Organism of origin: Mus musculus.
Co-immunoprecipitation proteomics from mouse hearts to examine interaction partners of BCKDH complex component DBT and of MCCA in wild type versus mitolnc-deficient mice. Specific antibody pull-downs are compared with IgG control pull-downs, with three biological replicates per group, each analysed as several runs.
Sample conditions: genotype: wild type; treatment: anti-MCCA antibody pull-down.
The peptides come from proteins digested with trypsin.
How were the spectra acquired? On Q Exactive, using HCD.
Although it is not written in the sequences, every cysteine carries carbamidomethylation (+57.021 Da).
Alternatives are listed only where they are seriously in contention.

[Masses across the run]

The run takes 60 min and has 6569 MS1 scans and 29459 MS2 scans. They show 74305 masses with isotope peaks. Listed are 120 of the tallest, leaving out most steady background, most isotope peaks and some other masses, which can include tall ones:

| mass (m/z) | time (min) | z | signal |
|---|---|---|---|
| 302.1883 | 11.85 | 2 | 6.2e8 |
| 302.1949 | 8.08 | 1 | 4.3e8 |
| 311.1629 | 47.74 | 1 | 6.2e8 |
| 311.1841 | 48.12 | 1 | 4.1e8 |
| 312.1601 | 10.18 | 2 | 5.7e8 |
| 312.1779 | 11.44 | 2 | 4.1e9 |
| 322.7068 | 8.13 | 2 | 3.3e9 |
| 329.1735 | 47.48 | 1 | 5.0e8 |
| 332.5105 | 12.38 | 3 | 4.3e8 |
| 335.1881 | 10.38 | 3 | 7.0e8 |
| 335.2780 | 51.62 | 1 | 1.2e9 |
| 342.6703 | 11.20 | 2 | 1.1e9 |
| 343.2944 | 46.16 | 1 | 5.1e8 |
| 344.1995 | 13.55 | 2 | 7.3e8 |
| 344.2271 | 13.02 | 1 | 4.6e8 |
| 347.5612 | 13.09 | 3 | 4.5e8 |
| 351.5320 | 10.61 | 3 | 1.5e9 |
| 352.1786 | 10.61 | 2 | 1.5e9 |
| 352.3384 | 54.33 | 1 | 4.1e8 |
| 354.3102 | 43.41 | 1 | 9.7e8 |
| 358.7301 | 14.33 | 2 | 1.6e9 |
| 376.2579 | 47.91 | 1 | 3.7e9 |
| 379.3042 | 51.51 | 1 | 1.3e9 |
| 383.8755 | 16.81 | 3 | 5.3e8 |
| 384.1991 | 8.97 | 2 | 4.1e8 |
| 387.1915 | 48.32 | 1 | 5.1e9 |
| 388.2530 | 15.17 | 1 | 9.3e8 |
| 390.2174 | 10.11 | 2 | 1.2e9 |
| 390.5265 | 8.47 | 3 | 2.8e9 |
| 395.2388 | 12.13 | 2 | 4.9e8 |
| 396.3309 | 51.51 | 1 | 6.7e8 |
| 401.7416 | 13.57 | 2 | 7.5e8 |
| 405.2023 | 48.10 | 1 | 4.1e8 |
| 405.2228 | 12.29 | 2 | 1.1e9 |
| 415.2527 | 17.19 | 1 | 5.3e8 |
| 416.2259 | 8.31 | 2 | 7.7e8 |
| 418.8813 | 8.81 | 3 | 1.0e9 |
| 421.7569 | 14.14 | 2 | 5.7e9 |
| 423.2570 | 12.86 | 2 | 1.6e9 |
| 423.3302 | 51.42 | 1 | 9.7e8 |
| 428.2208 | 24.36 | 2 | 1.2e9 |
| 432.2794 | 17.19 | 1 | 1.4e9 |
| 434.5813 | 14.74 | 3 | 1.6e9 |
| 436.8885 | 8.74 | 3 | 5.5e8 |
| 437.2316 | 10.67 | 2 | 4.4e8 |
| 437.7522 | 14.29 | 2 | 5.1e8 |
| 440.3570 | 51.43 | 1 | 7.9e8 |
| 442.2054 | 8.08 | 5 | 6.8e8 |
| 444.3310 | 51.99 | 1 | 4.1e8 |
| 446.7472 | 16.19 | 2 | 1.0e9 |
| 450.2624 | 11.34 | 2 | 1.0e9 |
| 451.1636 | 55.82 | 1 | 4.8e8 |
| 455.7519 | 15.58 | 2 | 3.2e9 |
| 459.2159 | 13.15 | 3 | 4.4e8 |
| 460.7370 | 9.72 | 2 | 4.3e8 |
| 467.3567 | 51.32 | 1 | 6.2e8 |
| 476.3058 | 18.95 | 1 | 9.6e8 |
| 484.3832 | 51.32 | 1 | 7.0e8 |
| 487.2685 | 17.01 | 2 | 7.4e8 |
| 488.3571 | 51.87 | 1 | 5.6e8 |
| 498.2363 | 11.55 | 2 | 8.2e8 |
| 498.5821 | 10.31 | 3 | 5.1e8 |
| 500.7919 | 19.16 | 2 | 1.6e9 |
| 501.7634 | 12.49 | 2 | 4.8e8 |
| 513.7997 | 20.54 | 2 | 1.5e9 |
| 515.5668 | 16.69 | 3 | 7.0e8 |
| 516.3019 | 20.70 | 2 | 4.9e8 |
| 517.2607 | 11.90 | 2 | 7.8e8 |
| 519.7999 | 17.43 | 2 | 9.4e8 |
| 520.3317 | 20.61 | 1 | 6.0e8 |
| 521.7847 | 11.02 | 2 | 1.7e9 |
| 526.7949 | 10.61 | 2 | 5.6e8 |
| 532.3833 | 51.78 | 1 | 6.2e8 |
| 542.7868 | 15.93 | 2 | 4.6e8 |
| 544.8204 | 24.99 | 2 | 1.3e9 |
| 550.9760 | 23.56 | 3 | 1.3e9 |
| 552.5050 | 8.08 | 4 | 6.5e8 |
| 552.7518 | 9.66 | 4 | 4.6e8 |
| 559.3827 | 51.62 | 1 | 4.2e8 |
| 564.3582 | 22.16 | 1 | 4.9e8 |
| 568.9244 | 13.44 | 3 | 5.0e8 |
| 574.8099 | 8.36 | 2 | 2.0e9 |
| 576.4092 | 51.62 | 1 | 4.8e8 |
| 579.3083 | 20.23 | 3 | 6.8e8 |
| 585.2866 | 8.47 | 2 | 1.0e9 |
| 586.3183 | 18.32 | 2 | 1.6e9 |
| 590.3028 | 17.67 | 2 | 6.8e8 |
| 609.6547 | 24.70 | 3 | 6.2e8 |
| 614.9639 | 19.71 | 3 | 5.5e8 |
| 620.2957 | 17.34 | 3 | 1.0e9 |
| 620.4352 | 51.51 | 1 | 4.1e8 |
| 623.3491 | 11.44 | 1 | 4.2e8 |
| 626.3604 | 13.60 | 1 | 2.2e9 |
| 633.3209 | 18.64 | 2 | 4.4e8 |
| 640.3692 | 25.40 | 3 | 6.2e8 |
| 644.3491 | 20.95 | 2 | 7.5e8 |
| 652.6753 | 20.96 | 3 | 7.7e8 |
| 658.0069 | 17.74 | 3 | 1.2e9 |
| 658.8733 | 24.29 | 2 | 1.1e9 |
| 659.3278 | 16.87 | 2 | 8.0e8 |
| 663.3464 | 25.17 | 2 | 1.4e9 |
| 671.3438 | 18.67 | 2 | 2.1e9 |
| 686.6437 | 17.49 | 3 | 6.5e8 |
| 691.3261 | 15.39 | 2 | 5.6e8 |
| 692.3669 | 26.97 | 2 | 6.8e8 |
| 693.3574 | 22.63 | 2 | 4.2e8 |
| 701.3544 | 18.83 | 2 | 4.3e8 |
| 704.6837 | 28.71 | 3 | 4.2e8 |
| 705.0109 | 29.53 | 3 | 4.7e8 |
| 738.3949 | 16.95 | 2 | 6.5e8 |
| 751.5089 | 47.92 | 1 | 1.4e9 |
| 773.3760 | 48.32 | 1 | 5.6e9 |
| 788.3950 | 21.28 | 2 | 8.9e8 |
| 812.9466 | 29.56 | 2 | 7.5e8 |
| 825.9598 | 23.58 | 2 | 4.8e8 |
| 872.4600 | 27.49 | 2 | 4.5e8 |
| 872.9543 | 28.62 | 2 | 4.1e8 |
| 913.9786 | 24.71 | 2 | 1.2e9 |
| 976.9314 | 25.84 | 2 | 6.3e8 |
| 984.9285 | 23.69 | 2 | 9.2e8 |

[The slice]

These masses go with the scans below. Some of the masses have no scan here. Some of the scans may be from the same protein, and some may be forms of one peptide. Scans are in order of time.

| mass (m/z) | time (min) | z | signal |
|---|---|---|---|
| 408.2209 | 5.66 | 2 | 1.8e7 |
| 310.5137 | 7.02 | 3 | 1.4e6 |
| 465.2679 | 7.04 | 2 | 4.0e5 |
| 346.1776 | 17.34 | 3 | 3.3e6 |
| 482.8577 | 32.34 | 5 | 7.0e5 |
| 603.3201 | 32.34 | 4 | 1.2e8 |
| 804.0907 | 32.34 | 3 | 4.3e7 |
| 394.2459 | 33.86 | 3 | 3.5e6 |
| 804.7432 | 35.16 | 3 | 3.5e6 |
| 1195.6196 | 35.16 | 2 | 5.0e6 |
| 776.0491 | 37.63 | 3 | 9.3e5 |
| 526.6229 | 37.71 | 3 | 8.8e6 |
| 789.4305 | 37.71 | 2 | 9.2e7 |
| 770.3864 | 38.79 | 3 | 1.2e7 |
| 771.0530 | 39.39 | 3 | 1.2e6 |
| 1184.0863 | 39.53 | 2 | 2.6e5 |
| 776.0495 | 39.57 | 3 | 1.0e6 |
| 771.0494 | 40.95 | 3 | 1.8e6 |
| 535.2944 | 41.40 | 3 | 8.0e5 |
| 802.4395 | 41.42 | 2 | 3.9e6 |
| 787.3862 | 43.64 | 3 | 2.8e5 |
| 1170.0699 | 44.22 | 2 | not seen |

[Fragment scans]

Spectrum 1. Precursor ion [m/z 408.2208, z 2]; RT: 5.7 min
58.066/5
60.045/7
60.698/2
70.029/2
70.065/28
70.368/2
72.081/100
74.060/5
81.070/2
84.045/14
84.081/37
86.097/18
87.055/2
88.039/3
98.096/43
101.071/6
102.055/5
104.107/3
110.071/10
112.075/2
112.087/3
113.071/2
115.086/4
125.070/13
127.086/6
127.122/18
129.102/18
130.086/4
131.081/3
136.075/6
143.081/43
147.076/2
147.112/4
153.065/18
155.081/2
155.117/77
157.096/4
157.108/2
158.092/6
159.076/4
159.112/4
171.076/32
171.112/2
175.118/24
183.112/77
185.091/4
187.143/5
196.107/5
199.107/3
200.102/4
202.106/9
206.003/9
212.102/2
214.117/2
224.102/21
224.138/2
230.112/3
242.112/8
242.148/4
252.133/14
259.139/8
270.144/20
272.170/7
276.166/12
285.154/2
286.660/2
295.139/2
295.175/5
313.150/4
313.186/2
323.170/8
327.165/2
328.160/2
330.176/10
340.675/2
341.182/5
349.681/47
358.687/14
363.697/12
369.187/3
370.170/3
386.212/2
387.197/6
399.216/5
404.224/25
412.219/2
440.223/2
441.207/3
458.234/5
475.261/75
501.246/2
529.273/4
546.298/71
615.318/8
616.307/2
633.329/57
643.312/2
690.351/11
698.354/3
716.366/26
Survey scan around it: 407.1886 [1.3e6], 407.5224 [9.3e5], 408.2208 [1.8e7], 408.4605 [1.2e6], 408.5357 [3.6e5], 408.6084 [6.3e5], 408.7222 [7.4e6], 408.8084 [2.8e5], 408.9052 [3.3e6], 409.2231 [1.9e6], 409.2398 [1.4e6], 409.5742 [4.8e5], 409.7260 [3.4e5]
Labelled peaks: 175.12 y1 +R, 276.17 y2 +T, 404.22 y3 +Q, 475.26 y4 +A, 546.30 y5 +A, 633.33 y6 +S, 690.35 y7 +G, 183.11 b2 +(+26.02)-VG, 270.14 b3 +S, 341.18 b4 +A, 412.22 b5 +A, 157.11 y1-H2O, 158.09 y1-NH3, 259.14 y2-NH3, 386.21 y3-H2O, 387.20 y3-NH3, 458.23 y4-NH3, 529.27 y5-NH3, 615.32 y6-H2O, 616.31 y6-NH3, 252.13 b3-H2O, 323.17 b4-H2O, 98.10 a1, 155.12 a2, 242.15 a3, 313.19 a4, 399.22 prec-H2O^2, 115.09 int AA-CO, 131.08 int SA-CO, 143.08 int AA, 159.08 int SA, 200.10 int AQ, 212.10 int QT-H2O, 230.11 int QT, 60.05 immonium S, 72.08 immonium V, 74.06 immonium T, 84.05 immonium Q-NH3, 101.07 immonium Q, 112.09 immonium R-NH3
ID: (+26.02)-VGSAAQTR
Estimated probability: 30%
Runners-up: something unlisted 70%

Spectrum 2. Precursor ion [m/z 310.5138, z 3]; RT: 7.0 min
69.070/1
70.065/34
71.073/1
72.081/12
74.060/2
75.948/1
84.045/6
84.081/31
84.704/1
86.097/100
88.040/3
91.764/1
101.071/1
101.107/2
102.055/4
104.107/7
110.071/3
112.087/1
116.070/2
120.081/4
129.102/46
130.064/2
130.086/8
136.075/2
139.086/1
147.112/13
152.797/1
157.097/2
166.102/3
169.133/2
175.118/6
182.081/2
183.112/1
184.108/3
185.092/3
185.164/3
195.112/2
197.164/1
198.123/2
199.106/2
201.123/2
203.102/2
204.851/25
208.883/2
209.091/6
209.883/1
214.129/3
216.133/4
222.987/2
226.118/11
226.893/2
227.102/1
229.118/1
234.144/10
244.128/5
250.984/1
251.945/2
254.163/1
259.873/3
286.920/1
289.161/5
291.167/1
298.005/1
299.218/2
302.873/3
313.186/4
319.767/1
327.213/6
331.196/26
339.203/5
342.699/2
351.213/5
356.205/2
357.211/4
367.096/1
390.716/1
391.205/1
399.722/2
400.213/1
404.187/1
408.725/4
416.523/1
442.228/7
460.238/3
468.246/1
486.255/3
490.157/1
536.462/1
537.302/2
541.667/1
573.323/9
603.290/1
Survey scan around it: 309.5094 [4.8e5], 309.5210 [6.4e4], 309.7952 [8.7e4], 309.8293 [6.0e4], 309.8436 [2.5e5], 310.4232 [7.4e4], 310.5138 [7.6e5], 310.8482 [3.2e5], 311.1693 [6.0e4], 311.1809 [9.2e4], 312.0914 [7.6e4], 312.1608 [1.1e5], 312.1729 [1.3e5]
Labelled peaks: 147.11 y1 +K, 74.06 y1^2, 234.14 y2 +S, 331.20 y3 +P, 166.10 y3^2, 460.24 y4 +E, 573.32 y5 +L, 351.21 y6^2 +K, 408.73 y7^2 +D, 229.12 b2 +LD, 357.21 b3 +K, 129.10 y1-H2O, 130.09 y1-NH3, 216.13 y2-H2O, 313.19 y3-H2O, 157.10 y3-H2O^2, 442.23 y4-H2O, 342.70 y6-NH3^2, 399.72 y7-H2O^2, 400.21 y7-NH3^2, 339.20 b3-H2O, 291.17 b5-H2O^2, 201.12 a2, 185.09 int PS, 199.11 int EP-CO, 209.09 int EP-H2O, 227.10 int EP, 244.13 int DK, 486.26 int DKLE, 70.07 immonium P, 84.05 immonium E-H2O, 84.08 immonium K-NH3, 86.10 immonium L/I, 88.04 immonium D, 101.11 immonium K, 102.06 immonium E
ID: LDKLEPSK
Estimated probability: 99%

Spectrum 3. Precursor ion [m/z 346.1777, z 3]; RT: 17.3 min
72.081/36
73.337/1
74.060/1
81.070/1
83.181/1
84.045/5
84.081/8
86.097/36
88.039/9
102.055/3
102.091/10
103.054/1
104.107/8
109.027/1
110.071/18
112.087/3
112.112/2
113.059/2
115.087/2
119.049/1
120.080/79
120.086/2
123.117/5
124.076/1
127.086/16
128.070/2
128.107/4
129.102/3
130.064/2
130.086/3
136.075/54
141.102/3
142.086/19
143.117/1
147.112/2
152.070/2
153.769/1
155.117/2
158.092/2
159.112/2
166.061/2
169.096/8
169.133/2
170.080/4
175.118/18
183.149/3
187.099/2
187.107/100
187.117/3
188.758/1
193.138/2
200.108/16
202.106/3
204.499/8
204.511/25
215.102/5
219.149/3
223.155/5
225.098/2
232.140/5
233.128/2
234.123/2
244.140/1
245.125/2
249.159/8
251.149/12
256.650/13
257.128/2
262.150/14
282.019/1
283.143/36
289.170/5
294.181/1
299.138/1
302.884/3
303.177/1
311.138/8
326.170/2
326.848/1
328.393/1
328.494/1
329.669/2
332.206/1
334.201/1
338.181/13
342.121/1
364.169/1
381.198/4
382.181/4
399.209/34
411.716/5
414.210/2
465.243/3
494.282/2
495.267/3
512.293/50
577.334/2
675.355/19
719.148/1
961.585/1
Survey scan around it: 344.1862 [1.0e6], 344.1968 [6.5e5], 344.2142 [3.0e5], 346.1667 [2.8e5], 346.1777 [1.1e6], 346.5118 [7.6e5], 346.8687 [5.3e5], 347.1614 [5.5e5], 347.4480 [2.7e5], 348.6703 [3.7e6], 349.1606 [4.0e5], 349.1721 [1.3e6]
Labelled peaks: 175.12 y1 +R, 262.15 y2 +S, 399.21 y3 +H, 200.11 y3^2, 512.29 y4 +L, 256.65 y4^2, 675.36 y5 +Y, 338.18 y5^2, 411.72 y6^2 +F, 215.10 b2 +DV, 158.09 y1-NH3, 244.14 y2-H2O, 245.13 y2-NH3, 381.20 y3-H2O, 382.18 y3-NH3, 494.28 y4-H2O, 495.27 y4-NH3, 329.67 y5-NH3^2, 88.04 a1, 187.11 a2, 223.16 int LH-CO, 225.10 int HS, 251.15 int LH, 283.14 int FY-CO, 311.14 int FY, 414.21 int YLH, 72.08 immonium V, 86.10 immonium L/I, 110.07 immonium H, 112.09 immonium R-NH3, 120.08 immonium F, 136.08 immonium Y
ID: DVFYLHSR
Estimated probability: 99%

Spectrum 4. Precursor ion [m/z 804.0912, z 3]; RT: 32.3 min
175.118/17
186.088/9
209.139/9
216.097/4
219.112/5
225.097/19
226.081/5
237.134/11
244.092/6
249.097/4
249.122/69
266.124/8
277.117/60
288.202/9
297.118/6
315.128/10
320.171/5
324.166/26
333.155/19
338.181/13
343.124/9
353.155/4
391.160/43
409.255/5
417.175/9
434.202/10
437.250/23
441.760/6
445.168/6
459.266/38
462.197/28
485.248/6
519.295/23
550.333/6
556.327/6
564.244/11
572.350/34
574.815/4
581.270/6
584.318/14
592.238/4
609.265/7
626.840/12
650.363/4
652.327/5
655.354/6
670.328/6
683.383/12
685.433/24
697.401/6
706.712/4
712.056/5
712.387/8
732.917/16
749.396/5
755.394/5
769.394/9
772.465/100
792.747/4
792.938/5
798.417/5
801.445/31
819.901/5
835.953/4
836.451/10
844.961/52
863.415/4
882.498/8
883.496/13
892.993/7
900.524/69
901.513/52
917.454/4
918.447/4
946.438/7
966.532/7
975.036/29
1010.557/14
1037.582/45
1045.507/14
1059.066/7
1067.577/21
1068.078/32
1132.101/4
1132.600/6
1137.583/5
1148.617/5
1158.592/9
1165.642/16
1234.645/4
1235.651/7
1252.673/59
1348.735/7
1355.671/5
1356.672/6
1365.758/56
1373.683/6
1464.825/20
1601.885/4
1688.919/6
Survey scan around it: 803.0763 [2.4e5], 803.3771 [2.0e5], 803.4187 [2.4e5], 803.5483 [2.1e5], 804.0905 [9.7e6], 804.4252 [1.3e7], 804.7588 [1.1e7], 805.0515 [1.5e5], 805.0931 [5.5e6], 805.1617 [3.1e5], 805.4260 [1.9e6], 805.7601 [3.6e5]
Labelled peaks: 175.12 y1 +R, 288.20 y2 +I, 459.27 y4 +GN, 572.35 y5 +L, 685.43 y6 +L, 772.47 y7 +S, 900.52 y8 +Q, 1037.58 y9 +H, 519.30 y9^2, 1165.64 y10 +Q, 1252.67 y11 +S, 626.84 y11^2, 1365.76 y12 +I, 683.38 y12^2, 1464.83 y13 +V, 732.92 y13^2, 1601.89 y14 +H, 801.45 y14^2, 1688.92 y15 +S, 844.96 y15^2, 975.04 y17^2 +FL, 1010.56 y18^2 +A, 1067.58 y19^2 +N, 712.06 y19^3, 1132.10 y20^2 +E, 277.12 b2 +FE, 391.16 b3 +N, 462.20 b4 +A, 609.27 b5 +F, 946.44 b8 +LSH, 1045.51 b9 +V, 1158.59 b10 +I, 1373.68 b12 +SQ, 819.90 b14^2 +HQ, 863.42 b15^2 +S, 883.50 y8-NH3, 441.76 y8-H2O^2, 1148.62 y10-NH3, 574.82 y10-NH3^2, 1235.65 y11-NH3, 1348.74 y12-NH3, 792.94 y14-NH3^2, 835.95 y15-H2O^2, 836.45 y15-NH3^2, 892.99 y16-NH3^2, 966.53 y17-NH3^2, 1059.07 y19-NH3^2, 445.17 b4-NH3, 592.24 b5-NH3, 1355.67 b12-H2O, 249.12 a2, 434.20 a4, 581.27 a5, 918.45 a8, 798.42 prec-NH3^3, 186.09 int NA, 209.14 int HV-CO, 216.10 int SQ, 219.11 int AF, 225.10 int SH, 226.08 int EN-H2O, 237.13 int HV, 244.09 int EN, 266.12 int QH, 297.12 int ENA-H2O, 315.13 int ENA, 320.17 int LSH-H2O, 324.17 int SHV, 333.16 int NAF, 338.18 int LSH, 353.16 int SQH, 437.25 int LSHV, 485.25 int FLSH, 712.39 y19^3 isotope, 1068.08 y19^2 isotope, 1132.60 y20^2 isotope, 1356.67 b12-H2O isotope
ID: FENAFLSHVISQHQSLLGNIR
Estimated probability: 99%

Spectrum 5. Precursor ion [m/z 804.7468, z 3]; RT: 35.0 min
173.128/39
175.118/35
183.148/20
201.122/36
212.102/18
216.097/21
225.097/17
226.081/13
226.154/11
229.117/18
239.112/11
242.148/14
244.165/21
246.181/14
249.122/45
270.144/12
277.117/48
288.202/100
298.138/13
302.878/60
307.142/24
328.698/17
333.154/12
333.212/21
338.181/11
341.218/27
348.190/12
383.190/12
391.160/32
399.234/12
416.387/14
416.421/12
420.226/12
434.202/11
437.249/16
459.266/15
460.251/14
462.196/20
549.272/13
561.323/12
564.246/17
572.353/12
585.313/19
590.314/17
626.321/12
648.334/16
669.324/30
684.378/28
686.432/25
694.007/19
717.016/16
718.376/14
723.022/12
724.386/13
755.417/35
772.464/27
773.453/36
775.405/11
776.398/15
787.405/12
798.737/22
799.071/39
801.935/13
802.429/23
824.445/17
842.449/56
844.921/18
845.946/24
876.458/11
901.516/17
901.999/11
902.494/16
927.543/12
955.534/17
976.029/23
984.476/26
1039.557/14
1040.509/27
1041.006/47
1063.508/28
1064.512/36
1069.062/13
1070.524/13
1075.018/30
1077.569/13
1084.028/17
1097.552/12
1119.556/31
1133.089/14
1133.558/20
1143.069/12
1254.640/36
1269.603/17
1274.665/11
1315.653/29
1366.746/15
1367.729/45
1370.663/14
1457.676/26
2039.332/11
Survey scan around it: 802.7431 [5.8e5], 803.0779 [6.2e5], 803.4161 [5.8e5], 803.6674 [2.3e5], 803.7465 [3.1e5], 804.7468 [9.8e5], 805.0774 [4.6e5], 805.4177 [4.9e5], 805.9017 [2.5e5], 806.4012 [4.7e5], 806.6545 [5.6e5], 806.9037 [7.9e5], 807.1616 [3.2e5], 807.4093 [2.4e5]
Relative to scan 4, this peptide measures about 1.97 Da heavier. Recurring here: that scan's b2, b3, b4, y1 and y2. Shifted by that mass, divided by the ion's charge: that scan's y8 to 902.49, y9 to 1039.56, y11 to 1254.64, y12 to 1367.73, y12^2 to 684.38.
Labelled peaks: 175.12 y1 +R, 288.20 y2 +I, 460.25 y4 +GN(+0.98), 773.45 y7 +SLL, 902.49 y8 +Q(+0.98), 1039.56 y9 +H, 1254.64 y11 +SQ, 1367.73 y12 +I, 684.38 y12^2, 802.43 y14^2 +HV, 845.95 y15^2 +S, 976.03 y17^2 +FL, 1133.09 y20^2 +ENA, 277.12 b2 +FE, 391.16 b3 +N, 462.20 b4 +A, 1119.56 b20^2, 249.12 a2, 434.20 a4, 798.74 prec-H2O^3, 799.07 prec-NH3^3, 333.15 int NAF, 338.18 int LSH, 348.19 int FLS, 437.25 int LSHV
ID: FENAFLSHVISQHQ(+0.98)SLLGN(+0.98)IR
Estimated probability: 55%
Runners-up: FENAFLSHVISQ(+0.98)HQ(+0.98)SLLGNIR 15%; FENAFLSHVISQ(+0.98)HQSLLGN(+0.98)IR 10%; something unlisted 20%
Same sequence; the site is what is uncertain.

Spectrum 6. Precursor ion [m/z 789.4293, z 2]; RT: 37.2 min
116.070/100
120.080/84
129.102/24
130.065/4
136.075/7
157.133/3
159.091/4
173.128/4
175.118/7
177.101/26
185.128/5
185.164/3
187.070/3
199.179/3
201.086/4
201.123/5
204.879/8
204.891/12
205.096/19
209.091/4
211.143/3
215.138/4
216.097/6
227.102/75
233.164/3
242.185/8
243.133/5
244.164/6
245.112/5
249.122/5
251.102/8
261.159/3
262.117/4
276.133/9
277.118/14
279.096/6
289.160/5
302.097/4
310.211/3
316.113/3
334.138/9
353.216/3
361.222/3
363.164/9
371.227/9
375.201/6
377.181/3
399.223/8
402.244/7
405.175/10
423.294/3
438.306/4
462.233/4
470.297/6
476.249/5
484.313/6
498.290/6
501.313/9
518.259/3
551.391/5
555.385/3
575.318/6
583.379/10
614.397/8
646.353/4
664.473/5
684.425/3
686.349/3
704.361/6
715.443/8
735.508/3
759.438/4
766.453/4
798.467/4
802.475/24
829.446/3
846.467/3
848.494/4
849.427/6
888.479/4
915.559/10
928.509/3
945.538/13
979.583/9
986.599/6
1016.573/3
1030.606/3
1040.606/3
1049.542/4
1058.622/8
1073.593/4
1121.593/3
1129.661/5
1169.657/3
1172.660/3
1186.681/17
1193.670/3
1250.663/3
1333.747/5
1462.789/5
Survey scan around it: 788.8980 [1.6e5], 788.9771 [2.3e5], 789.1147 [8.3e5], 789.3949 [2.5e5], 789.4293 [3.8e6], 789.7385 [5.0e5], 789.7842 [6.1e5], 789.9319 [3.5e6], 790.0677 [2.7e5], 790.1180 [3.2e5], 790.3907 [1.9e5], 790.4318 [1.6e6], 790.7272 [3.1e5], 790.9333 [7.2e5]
Labelled peaks: 116.07 y1 +P, 245.11 y2 +E, 242.19 b2 +LK, 371.23 b3 +E, 484.31 b4 +I, 583.38 b5 +V, 684.43 b6 +T, 798.47 b7 +N, 945.54 b8 +F, 1058.62 b9 +L, 1129.66 b10 +A, 1186.68 b11 +G, 1333.75 b12 +F, 1462.79 b13 +E, 227.10 y2-H2O, 353.22 b3-H2O, 928.51 b8-NH3, 1040.61 b9-H2O, 1169.66 b11-NH3, 555.39 a5, 157.13 int LA-CO, 173.13 int VT-CO, 177.10 int GF-CO, 185.13 int LA, 201.12 int VT, 205.10 int GF, 215.14 int EI-CO, 216.10 int TN, 233.16 int FL-CO, 243.13 int EI, 249.12 int FE-CO, 261.16 int FL, 262.12 int NF, 276.13 int AGF, 277.12 int FE, 334.14 int GFE, 363.16 int TNF, 375.20 int NFL, 405.18 int AGFE, 462.23 int VTNF, 470.30 int KEIV, 476.25 int TNFL, 120.08 immonium F
ID: LKEIVTNFLAGFEP
Estimated probability: 99%
Likely also present: KPLVIIAEDVDGEALSTLVLNR [z=3] - 175.12 y1, 289.16 y2, 402.24 y3, 438.31 b4, 501.31 y4, 551.39 b5, 614.40 y5, 664.47 b6, 715.44 y6, 735.51 b7, 802.48 y7, 915.56 y8, 979.58 b9, 986.60 y9, 1172.66 y11, 1193.67 b11

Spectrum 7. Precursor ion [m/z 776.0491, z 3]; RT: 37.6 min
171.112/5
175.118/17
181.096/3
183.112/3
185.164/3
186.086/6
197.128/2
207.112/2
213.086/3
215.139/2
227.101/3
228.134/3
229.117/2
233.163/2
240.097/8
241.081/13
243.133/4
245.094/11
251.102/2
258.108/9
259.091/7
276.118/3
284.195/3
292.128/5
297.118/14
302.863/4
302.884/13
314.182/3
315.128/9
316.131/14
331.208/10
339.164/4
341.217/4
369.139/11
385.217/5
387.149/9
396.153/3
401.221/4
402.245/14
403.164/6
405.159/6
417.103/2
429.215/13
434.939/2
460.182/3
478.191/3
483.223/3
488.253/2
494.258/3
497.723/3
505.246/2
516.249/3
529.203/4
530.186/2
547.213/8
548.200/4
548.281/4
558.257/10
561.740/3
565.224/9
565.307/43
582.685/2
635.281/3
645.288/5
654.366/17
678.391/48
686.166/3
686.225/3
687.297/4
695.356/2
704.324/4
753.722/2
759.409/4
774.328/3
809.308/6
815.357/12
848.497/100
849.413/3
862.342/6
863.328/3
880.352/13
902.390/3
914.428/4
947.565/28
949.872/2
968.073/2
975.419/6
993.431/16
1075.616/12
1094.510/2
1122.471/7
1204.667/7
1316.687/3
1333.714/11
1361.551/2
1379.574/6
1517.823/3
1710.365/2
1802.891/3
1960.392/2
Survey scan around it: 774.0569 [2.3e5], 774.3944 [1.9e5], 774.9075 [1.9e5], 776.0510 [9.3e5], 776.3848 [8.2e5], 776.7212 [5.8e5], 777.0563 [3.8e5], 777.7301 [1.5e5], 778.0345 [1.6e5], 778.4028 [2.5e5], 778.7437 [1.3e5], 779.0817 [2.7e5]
Labelled peaks: 175.12 y1 +R, 331.21 y3 +GV, 402.25 y4 +A, 565.31 y5 +Y, 678.39 y6 +I, 848.50 y8 +AV, 947.57 y9 +V, 1075.62 y10 +Q, 1204.67 y11 +E, 1333.71 y12 +E, 1517.82 y14 +AI, 759.41 y14^2, 186.09 b2 +QG, 315.13 b3 +Q(+0.98), 478.19 b4 +Y, 565.22 b5 +S, 809.31 b7 +PM(+15.99), 880.35 b8 +A, 993.43 b9 +I, 1122.47 b10 +E, 1379.57 b12 +EQ, 314.18 y3-NH3, 385.22 y4-NH3, 548.28 y5-NH3, 1316.69 y12-NH3, 297.12 b3-H2O, 460.18 b4-H2O, 547.21 b5-H2O, 548.20 b5-NH3, 862.34 b8-H2O, 863.33 b8-NH3, 975.42 b9-H2O, 1361.55 b12-H2O, 171.11 int VA, 215.14 int IE-CO, 228.13 int QV, 240.10 int EQ-H2O, 241.08 int EE-H2O, 243.13 int IE, 245.09 int PM(+15.99), 251.10 int YS, 258.11 int EQ, 259.09 int EE, 284.20 int AVI, 292.13 int YAG, 316.13 int PM(+15.99)A, 369.14 int EEQ-H2O, 387.15 int EEQ, 403.16 int SPM(+15.99)A, 429.22 int PM(+15.99)AI, 558.26 int PM(+15.99)AIE, 687.30 int PM(+15.99)AIEE
ID: QGQ(+0.98)YSPM(+15.99)AIEEQVAVIYAGVR
Estimated probability: 75%
Runners-up: Q(+0.98)GQYSPM(+15.99)AIEEQVAVIYAGVR 20%
Same sequence; the site is what is uncertain.

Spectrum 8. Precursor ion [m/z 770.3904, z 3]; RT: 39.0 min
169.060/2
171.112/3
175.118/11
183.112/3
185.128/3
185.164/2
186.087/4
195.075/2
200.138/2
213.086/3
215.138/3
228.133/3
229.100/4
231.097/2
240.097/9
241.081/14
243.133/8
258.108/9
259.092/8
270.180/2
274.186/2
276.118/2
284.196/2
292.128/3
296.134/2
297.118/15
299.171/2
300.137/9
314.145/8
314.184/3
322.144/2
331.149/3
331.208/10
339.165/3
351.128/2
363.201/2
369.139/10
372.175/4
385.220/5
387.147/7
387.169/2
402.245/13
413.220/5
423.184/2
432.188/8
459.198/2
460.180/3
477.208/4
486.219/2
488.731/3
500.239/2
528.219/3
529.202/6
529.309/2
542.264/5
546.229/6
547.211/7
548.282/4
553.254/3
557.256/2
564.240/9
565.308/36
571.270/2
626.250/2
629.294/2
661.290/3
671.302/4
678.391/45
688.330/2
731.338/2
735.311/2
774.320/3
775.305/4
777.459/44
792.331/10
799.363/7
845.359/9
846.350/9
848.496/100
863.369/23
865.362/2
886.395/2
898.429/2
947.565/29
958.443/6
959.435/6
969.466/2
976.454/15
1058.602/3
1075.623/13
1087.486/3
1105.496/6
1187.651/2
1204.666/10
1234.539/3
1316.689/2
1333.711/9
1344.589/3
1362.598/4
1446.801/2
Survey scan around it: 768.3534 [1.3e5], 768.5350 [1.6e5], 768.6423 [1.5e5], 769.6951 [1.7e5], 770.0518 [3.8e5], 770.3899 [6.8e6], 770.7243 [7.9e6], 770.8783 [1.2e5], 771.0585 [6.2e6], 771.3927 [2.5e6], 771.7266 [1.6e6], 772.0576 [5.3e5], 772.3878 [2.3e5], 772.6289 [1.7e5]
Labelled peaks: 175.12 y1 +R, 274.19 y2 +V, 331.21 y3 +G, 402.25 y4 +A, 565.31 y5 +Y, 678.39 y6 +I, 777.46 y7 +V, 848.50 y8 +A, 947.57 y9 +V, 1075.62 y10 +Q, 1204.67 y11 +E, 1333.71 y12 +E, 1446.80 y13 +I, 186.09 b2 +QG, 314.15 b3 +Q, 477.21 b4 +Y, 564.24 b5 +S, 661.29 b6 +P, 792.33 b7 +M, 863.37 b8 +A, 976.45 b9 +I, 1105.50 b10 +E, 1234.54 b11 +E, 1362.60 b12 +Q, 314.18 y3-NH3, 385.22 y4-NH3, 548.28 y5-NH3, 1058.60 y10-NH3, 1316.69 y12-NH3, 169.06 b2-NH3, 296.13 b3-H2O, 297.12 b3-NH3, 459.20 b4-H2O, 460.18 b4-NH3, 546.23 b5-H2O, 547.21 b5-NH3, 774.32 b7-H2O, 775.31 b7-NH3, 845.36 b8-H2O, 846.35 b8-NH3, 958.44 b9-H2O, 959.44 b9-NH3, 1087.49 b10-H2O, 1344.59 b12-H2O, 171.11 int VA, 185.13 int AI, 200.14 int QV-CO, 215.14 int IE-CO, 228.13 int QV, 229.10 int PM, 231.10 int EE-CO, 240.10 int EQ-H2O, 241.08 int EE-H2O, 243.13 int IE, 258.11 int EQ, 259.09 int EE, 270.18 int VAV, 284.20 int AVI, 292.13 int QY, 299.17 int QVA, 300.14 int PMA, 369.14 int EEQ-H2O, 372.18 int IEE, 387.15 int EEQ, 387.17 int SPMA, 413.22 int PMAI, 486.22 int EEQV, 542.26 int PMAIE, 671.30 int PMAIEE
ID: QGQYSPMAIEEQVAVIYAGVR
Estimated probability: 99%

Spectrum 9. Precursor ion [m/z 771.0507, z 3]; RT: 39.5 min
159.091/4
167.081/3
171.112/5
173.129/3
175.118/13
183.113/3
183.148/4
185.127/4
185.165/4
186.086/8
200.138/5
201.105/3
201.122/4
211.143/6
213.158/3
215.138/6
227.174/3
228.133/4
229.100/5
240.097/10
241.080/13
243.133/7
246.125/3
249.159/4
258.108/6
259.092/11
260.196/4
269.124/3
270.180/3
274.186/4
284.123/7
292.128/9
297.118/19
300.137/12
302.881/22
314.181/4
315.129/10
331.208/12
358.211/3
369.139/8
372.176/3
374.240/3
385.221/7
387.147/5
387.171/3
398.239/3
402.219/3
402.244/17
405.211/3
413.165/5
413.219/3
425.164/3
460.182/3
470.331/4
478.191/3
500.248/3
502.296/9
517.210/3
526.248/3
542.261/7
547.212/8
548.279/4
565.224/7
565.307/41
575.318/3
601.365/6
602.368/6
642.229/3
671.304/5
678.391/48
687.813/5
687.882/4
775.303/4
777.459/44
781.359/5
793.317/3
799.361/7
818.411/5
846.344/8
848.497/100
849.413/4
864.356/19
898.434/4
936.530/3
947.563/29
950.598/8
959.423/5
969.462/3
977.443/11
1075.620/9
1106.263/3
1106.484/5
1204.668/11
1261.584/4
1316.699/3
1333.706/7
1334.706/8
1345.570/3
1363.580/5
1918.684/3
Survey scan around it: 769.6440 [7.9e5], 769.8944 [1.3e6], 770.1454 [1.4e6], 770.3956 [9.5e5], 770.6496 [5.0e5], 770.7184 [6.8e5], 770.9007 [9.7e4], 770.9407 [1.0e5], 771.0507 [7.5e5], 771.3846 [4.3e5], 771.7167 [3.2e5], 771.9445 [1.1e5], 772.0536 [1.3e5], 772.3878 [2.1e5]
Labelled peaks: 175.12 y1 +R, 274.19 y2 +V, 331.21 y3 +G, 402.24 y4 +A, 565.31 y5 +Y, 678.39 y6 +I, 777.46 y7 +V, 848.50 y8 +A, 947.56 y9 +V, 1075.62 y10 +Q, 1204.67 y11 +E, 1333.71 y12 +E, 186.09 b2 +QG, 315.13 b3 +Q(+0.98), 478.19 b4 +Y, 565.22 b5 +S, 793.32 b7 +PM, 864.36 b8 +A, 977.44 b9 +I, 1106.48 b10 +E, 1363.58 b12 +EQ, 314.18 y3-NH3, 385.22 y4-NH3, 548.28 y5-NH3, 297.12 b3-H2O, 460.18 b4-H2O, 547.21 b5-H2O, 775.30 b7-H2O, 846.34 b8-H2O, 959.42 b9-H2O, 1345.57 b12-H2O, 171.11 int VA, 185.13 int AI, 185.17 int VI-CO, 200.14 int QV-CO, 201.11 int PM-CO, 213.16 int VI, 215.14 int IE-CO, 228.13 int QV, 229.10 int PM, 240.10 int EQ-H2O, 241.08 int EE-H2O, 243.13 int IE, 258.11 int EQ, 259.09 int EE, 270.18 int VAV, 292.13 int YAG, 300.14 int PMA, 369.14 int EEQ-H2O, 372.18 int IEE, 387.15 int EEQ, 387.17 int SPMA, 398.24 int QVAV, 405.21 int IYAG, 413.22 int PMAI, 542.26 int PMAIE, 671.30 int PMAIEE, 1334.71 y12 isotope
ID: QGQ(+0.98)YSPMAIEEQVAVIYAGVR via the M+1 peak
Estimated probability: 90%

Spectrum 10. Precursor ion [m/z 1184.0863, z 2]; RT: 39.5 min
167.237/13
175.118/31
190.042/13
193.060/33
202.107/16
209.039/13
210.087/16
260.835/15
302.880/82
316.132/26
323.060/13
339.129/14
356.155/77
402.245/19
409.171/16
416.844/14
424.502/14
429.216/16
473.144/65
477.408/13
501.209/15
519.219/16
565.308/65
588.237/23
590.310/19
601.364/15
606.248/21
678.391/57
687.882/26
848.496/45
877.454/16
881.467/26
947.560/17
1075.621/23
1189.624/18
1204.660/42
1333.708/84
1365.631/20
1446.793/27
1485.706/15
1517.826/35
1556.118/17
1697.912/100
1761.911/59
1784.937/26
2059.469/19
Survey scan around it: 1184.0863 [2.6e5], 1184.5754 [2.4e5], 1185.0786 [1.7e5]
Compared with scan 8, the neutral mass is about 58.01 Da heavier. Recurring here: scan 8's y5, y6, y8, y9, y10, y11, y12 and y13.
Labelled peaks: 175.12 y1 +R, 402.25 y4 +AGV, 565.31 y5 +Y, 678.39 y6 +I, 848.50 y8 +AV, 947.56 y9 +V, 1075.62 y10 +Q, 1204.66 y11 +E, 1333.71 y12 +E, 1446.79 y13 +I, 1517.83 y14 +A, 1761.91 y16 +PM(+15.99), 881.47 y16^2, 356.16 b3 +(+42.01)-QGQ, 519.22 b4 +Y, 606.25 b5 +S, 1697.91 y16-CH4SO, 1784.94 y17-CH4SO, 210.09 b2-H2O, 339.13 b3-NH3, 501.21 b4-H2O, 588.24 b5-H2O, 316.13 int PM(+15.99)A, 429.22 int PM(+15.99)AI
ID: (+42.01)-QGQYSPM(+15.99)AIEEQVAVIYAGVR
Estimated probability: 65%
Runners-up: (+42.01)-QGQYSP(+15.99)MAIEEQVAVIYAGVR 5%; something unlisted 30%
Same sequence; the site is what is uncertain.

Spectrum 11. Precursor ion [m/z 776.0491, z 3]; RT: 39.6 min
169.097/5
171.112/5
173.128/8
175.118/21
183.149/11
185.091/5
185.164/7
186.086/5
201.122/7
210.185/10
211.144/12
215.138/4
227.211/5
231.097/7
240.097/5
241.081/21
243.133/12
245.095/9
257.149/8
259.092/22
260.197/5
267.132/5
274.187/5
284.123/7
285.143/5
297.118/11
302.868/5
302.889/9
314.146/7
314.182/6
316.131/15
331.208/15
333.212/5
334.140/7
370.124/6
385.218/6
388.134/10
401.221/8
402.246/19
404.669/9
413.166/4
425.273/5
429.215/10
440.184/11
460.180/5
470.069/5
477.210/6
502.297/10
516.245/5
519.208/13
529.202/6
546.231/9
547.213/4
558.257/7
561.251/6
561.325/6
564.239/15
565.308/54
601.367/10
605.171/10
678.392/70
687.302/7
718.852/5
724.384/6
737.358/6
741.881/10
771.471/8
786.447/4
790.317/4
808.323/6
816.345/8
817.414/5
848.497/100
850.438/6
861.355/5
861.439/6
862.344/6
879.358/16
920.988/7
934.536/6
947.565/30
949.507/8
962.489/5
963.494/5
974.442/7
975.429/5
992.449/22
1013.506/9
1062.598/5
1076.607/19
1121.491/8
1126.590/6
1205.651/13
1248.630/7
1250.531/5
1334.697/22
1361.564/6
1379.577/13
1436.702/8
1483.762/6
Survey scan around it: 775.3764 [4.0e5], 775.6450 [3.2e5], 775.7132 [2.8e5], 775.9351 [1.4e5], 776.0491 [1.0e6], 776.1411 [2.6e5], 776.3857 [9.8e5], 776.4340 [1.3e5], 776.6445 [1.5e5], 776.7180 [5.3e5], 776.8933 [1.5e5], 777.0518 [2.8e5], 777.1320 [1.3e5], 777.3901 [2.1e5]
Compared with scan 8, the neutral mass is about 16.98 Da heavier. Recurring here: that scan's y1, y2, y3, y4, y5, y6, y8 and y9. Moved by the same mass: scan 8's b12 to 1379.58.
Labelled peaks: 175.12 y1 +R, 274.19 y2 +V, 331.21 y3 +G, 402.25 y4 +A, 565.31 y5 +Y, 678.39 y6 +I, 848.50 y8 +AV, 947.57 y9 +V, 1076.61 y10 +Q(+0.98), 1205.65 y11 +E, 1334.70 y12 +E, 186.09 b2 +QG, 314.15 b3 +Q, 477.21 b4 +Y, 564.24 b5 +S, 808.32 b7 +PM(+15.99), 879.36 b8 +A, 992.45 b9 +I, 1121.49 b10 +E, 1250.53 b11 +E, 1379.58 b12 +Q(+0.98), 314.18 y3-NH3, 385.22 y4-NH3, 297.12 b3-NH3, 460.18 b4-NH3, 546.23 b5-H2O, 547.21 b5-NH3, 790.32 b7-H2O, 861.36 b8-H2O, 862.34 b8-NH3, 974.44 b9-H2O, 975.43 b9-NH3, 1361.56 b12-H2O, 171.11 int VA, 185.09 int SP, 215.14 int IE-CO, 231.10 int EE-CO, 241.08 int EE-H2O, 243.13 int IE, 245.10 int PM(+15.99), 259.09 int EE, 316.13 int PM(+15.99)A, 370.12 int EEQ(+0.98)-H2O, 388.13 int EEQ(+0.98), 429.22 int PM(+15.99)AI, 558.26 int PM(+15.99)AIE, 687.30 int PM(+15.99)AIEE
ID: QGQYSPM(+15.99)AIEEQ(+0.98)VAVIYAGVR
Estimated probability: 95%

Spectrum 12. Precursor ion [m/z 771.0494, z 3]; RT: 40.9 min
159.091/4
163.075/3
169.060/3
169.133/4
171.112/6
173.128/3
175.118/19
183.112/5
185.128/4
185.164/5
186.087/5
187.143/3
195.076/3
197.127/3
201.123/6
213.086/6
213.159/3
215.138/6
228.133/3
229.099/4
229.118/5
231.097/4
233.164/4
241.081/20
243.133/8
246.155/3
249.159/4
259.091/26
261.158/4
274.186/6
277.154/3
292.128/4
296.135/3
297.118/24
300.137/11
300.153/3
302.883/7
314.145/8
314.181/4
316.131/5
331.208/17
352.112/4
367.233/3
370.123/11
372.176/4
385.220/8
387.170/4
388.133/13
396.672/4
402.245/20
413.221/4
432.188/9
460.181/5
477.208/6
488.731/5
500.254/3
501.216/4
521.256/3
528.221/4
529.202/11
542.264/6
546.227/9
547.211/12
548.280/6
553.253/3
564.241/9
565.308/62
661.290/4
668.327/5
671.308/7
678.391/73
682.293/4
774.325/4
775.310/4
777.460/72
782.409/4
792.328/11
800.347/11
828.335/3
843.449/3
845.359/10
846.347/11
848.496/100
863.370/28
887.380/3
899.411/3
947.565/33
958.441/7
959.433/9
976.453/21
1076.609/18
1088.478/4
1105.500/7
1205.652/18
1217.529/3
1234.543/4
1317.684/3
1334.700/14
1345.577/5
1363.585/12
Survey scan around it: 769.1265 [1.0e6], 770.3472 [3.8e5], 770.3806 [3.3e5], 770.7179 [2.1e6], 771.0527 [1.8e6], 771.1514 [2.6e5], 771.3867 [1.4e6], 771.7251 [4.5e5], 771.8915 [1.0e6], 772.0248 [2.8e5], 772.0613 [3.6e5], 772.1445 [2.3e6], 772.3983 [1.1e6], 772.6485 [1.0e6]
Labelled peaks: 175.12 y1 +R, 274.19 y2 +V, 331.21 y3 +G, 402.25 y4 +A, 565.31 y5 +Y, 678.39 y6 +I, 777.46 y7 +V, 848.50 y8 +A, 947.57 y9 +V, 1076.61 y10 +Q(+0.98), 1205.65 y11 +E, 1334.70 y12 +E, 186.09 b2 +QG, 314.15 b3 +Q, 477.21 b4 +Y, 564.24 b5 +S, 661.29 b6 +P, 792.33 b7 +M, 863.37 b8 +A, 976.45 b9 +I, 1105.50 b10 +E, 1234.54 b11 +E, 1363.59 b12 +Q(+0.98), 314.18 y3-NH3, 385.22 y4-NH3, 548.28 y5-NH3, 169.06 b2-NH3, 296.14 b3-H2O, 297.12 b3-NH3, 460.18 b4-NH3, 546.23 b5-H2O, 547.21 b5-NH3, 774.33 b7-H2O, 775.31 b7-NH3, 845.36 b8-H2O, 846.35 b8-NH3, 958.44 b9-H2O, 959.43 b9-NH3, 1088.48 b10-NH3, 1345.58 b12-H2O, 171.11 int VA, 185.13 int AI, 185.16 int VI-CO, 201.12 int Q(+0.98)V-CO, 213.16 int VI, 215.14 int IE-CO, 228.13 int AGV, 229.10 int PM, 229.12 int Q(+0.98)V, 231.10 int EE-CO, 241.08 int EE-H2O, 243.13 int IE, 249.16 int IY-CO, 259.09 int EE, 277.15 int IY, 292.13 int QY, 300.14 int PMA, 300.15 int Q(+0.98)VA, 316.13 int SPM, 370.12 int EEQ(+0.98)-H2O, 372.18 int IEE, 387.17 int SPMA, 388.13 int EEQ(+0.98), 413.22 int PMAI, 501.22 int IEEQ(+0.98), 542.26 int PMAIE, 671.31 int PMAIEE
ID: QGQYSPMAIEEQ(+0.98)VAVIYAGVR via the M+1 peak
Estimated probability: 90%

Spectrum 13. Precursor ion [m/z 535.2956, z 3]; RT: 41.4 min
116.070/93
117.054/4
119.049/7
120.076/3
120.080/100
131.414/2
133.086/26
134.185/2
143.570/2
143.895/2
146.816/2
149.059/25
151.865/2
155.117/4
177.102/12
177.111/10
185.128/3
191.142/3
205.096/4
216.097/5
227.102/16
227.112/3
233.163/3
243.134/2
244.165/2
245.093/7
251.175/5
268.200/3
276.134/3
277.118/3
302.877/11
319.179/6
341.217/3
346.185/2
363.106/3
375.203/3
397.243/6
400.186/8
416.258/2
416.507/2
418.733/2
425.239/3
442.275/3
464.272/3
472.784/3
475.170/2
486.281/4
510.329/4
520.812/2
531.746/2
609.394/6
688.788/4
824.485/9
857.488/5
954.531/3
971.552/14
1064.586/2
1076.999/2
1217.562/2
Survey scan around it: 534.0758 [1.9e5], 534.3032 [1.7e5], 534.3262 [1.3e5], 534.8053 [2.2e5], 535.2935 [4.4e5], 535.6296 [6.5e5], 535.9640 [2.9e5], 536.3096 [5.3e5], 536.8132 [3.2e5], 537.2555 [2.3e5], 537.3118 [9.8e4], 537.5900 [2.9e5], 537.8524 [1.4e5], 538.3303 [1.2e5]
Relative to scan 6, this peptide measures about 26.02 Da heavier. Shared peaks include that scan's y1. Shifted by that mass: scan 6's b2 to 268.20, b3 to 397.24, b4 to 510.33, b5 to 609.39, b7 to 824.49.
Labelled peaks: 116.07 y1 +P, 268.20 b2 +(+26.02)-LK, 397.24 b3 +E, 510.33 b4 +I, 609.39 b5 +V, 824.49 b7 +TN, 971.55 b8 +F, 486.28 b8^2, 227.10 y2-H2O, 251.18 b2-NH3, 954.53 b8-NH3, 177.10 int GF-CO, 185.13 int LA, 205.10 int GF, 216.10 int TN, 243.13 int EI, 276.13 int AGF, 277.12 int FE, 375.20 int NFL, 120.08 immonium F
ID: (+26.02)-LKEIVTNFLAGFEP
Estimated probability: 85%
Runners-up: something unlisted 15%

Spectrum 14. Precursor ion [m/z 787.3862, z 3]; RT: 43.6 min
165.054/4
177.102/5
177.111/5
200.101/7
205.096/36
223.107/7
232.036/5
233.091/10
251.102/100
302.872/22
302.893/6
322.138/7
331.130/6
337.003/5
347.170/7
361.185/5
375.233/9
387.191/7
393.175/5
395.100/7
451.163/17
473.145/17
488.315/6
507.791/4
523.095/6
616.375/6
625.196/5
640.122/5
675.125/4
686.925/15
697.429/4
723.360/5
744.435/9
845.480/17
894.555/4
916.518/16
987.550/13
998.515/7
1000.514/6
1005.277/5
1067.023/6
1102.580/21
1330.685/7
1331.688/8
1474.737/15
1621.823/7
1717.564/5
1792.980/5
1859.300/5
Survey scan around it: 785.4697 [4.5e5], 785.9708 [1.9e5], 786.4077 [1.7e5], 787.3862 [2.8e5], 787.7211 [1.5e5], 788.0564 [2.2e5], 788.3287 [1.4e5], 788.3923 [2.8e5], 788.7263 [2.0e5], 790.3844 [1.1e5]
Labelled peaks: 375.23 y3 +LSR, 488.32 y4 +L, 616.38 y5 +Q, 744.44 y6 +Q, 845.48 y7 +T, 916.52 y8 +A, 987.55 y9 +A, 1102.58 y10 +D, 1330.69 y12 +DL, 1474.74 y14 +GS, 1621.82 y15 +F, 251.10 b2 +E(+21.98)V, 322.14 b3 +A, 393.18 b4 +A, 233.09 b2-H2O, 223.11 a2, 177.10 int FG-CO, 200.10 int AQ, 205.10 int FG, 347.17 int FAQ, 361.19 int AAFA, 1331.69 y12 isotope
ID: EVAAFAQFGSDLDAATQQLLSR + a sodium ion in place of a proton (+21.982 Da) (site open)
Estimated probability: 90%

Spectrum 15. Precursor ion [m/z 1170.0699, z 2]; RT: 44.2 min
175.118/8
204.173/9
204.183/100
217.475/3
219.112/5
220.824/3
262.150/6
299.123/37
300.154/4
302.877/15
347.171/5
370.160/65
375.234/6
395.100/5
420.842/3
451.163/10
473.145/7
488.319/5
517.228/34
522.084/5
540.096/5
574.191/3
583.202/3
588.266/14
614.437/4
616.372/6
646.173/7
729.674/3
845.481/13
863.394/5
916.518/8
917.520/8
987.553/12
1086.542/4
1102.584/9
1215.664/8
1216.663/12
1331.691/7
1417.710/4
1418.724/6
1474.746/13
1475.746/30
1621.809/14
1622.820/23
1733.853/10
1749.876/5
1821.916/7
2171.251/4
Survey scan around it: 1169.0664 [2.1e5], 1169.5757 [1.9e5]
Labelled peaks: no assignments
ID: unassigned

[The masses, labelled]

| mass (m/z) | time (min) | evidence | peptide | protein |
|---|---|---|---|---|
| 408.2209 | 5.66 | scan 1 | (+26.02)-VGSAAQTR (only a guess) | Atp5f1a, if the peptide is right |
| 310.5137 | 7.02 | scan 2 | LDKLEPSK | Atp5f1a |
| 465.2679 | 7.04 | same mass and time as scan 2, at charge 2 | LDKLEPSK | Atp5f1a |
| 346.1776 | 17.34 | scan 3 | DVFYLHSR | Atp5f1a |
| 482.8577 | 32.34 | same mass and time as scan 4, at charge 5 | FENAFLSHVISQHQSLLGNIR | Atp5f1a |
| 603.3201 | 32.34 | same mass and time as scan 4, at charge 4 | FENAFLSHVISQHQSLLGNIR | Atp5f1a |
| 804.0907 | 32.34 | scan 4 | FENAFLSHVISQHQSLLGNIR | Atp5f1a |
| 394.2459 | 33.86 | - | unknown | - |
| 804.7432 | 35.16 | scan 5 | FENAFLSHVISQHQ(+0.98)SLLGN(+0.98)IR (uncertain) | Atp5f1a, if the peptide is right |
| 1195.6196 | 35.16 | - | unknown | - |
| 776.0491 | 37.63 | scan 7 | QGQ(+0.98)YSPM(+15.99)AIEEQVAVIYAGVR (site uncertain) | Atp5f1a |
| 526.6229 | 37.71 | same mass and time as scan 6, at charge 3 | LKEIVTNFLAGFEP | Atp5f1a |
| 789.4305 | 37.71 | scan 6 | LKEIVTNFLAGFEP | Atp5f1a |
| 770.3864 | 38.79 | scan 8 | QGQYSPMAIEEQVAVIYAGVR | Atp5f1a |
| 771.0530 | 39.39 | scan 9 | QGQ(+0.98)YSPMAIEEQVAVIYAGVR via the M+1 peak | Atp5f1a |
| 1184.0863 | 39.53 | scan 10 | (+42.01)-QGQYSPM(+15.99)AIEEQVAVIYAGVR (uncertain) | Atp5f1a, if the peptide is right |
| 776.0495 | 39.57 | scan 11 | QGQYSPM(+15.99)AIEEQ(+0.98)VAVIYAGVR | Atp5f1a |
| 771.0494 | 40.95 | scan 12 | QGQYSPMAIEEQ(+0.98)VAVIYAGVR via the M+1 peak | Atp5f1a |
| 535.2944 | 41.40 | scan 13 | (+26.02)-LKEIVTNFLAGFEP | Atp5f1a |
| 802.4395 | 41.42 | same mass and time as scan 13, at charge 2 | (+26.02)-LKEIVTNFLAGFEP | Atp5f1a |
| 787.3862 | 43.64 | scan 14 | EVAAFAQFGSDLDAATQQLLSR, carrying a sodium ion in place of a proton (+21.982 Da) at an undetermined site | Atp5f1a |
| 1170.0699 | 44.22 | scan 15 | unknown | - |

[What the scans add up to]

- Scans 2, 3, 4, 6, 7, 8, 9, 11, 12, 13 and 14: 6 peptides of ATP synthase F(1) complex subunit alpha, mitochondrial (Atp5f1a, Q03265). These scans cover residues 340-347, 442-463, 473-493, 496-503, 507-527 and 540-553 of its 553 residues. Scans 1, 5 and 10 may belong here too.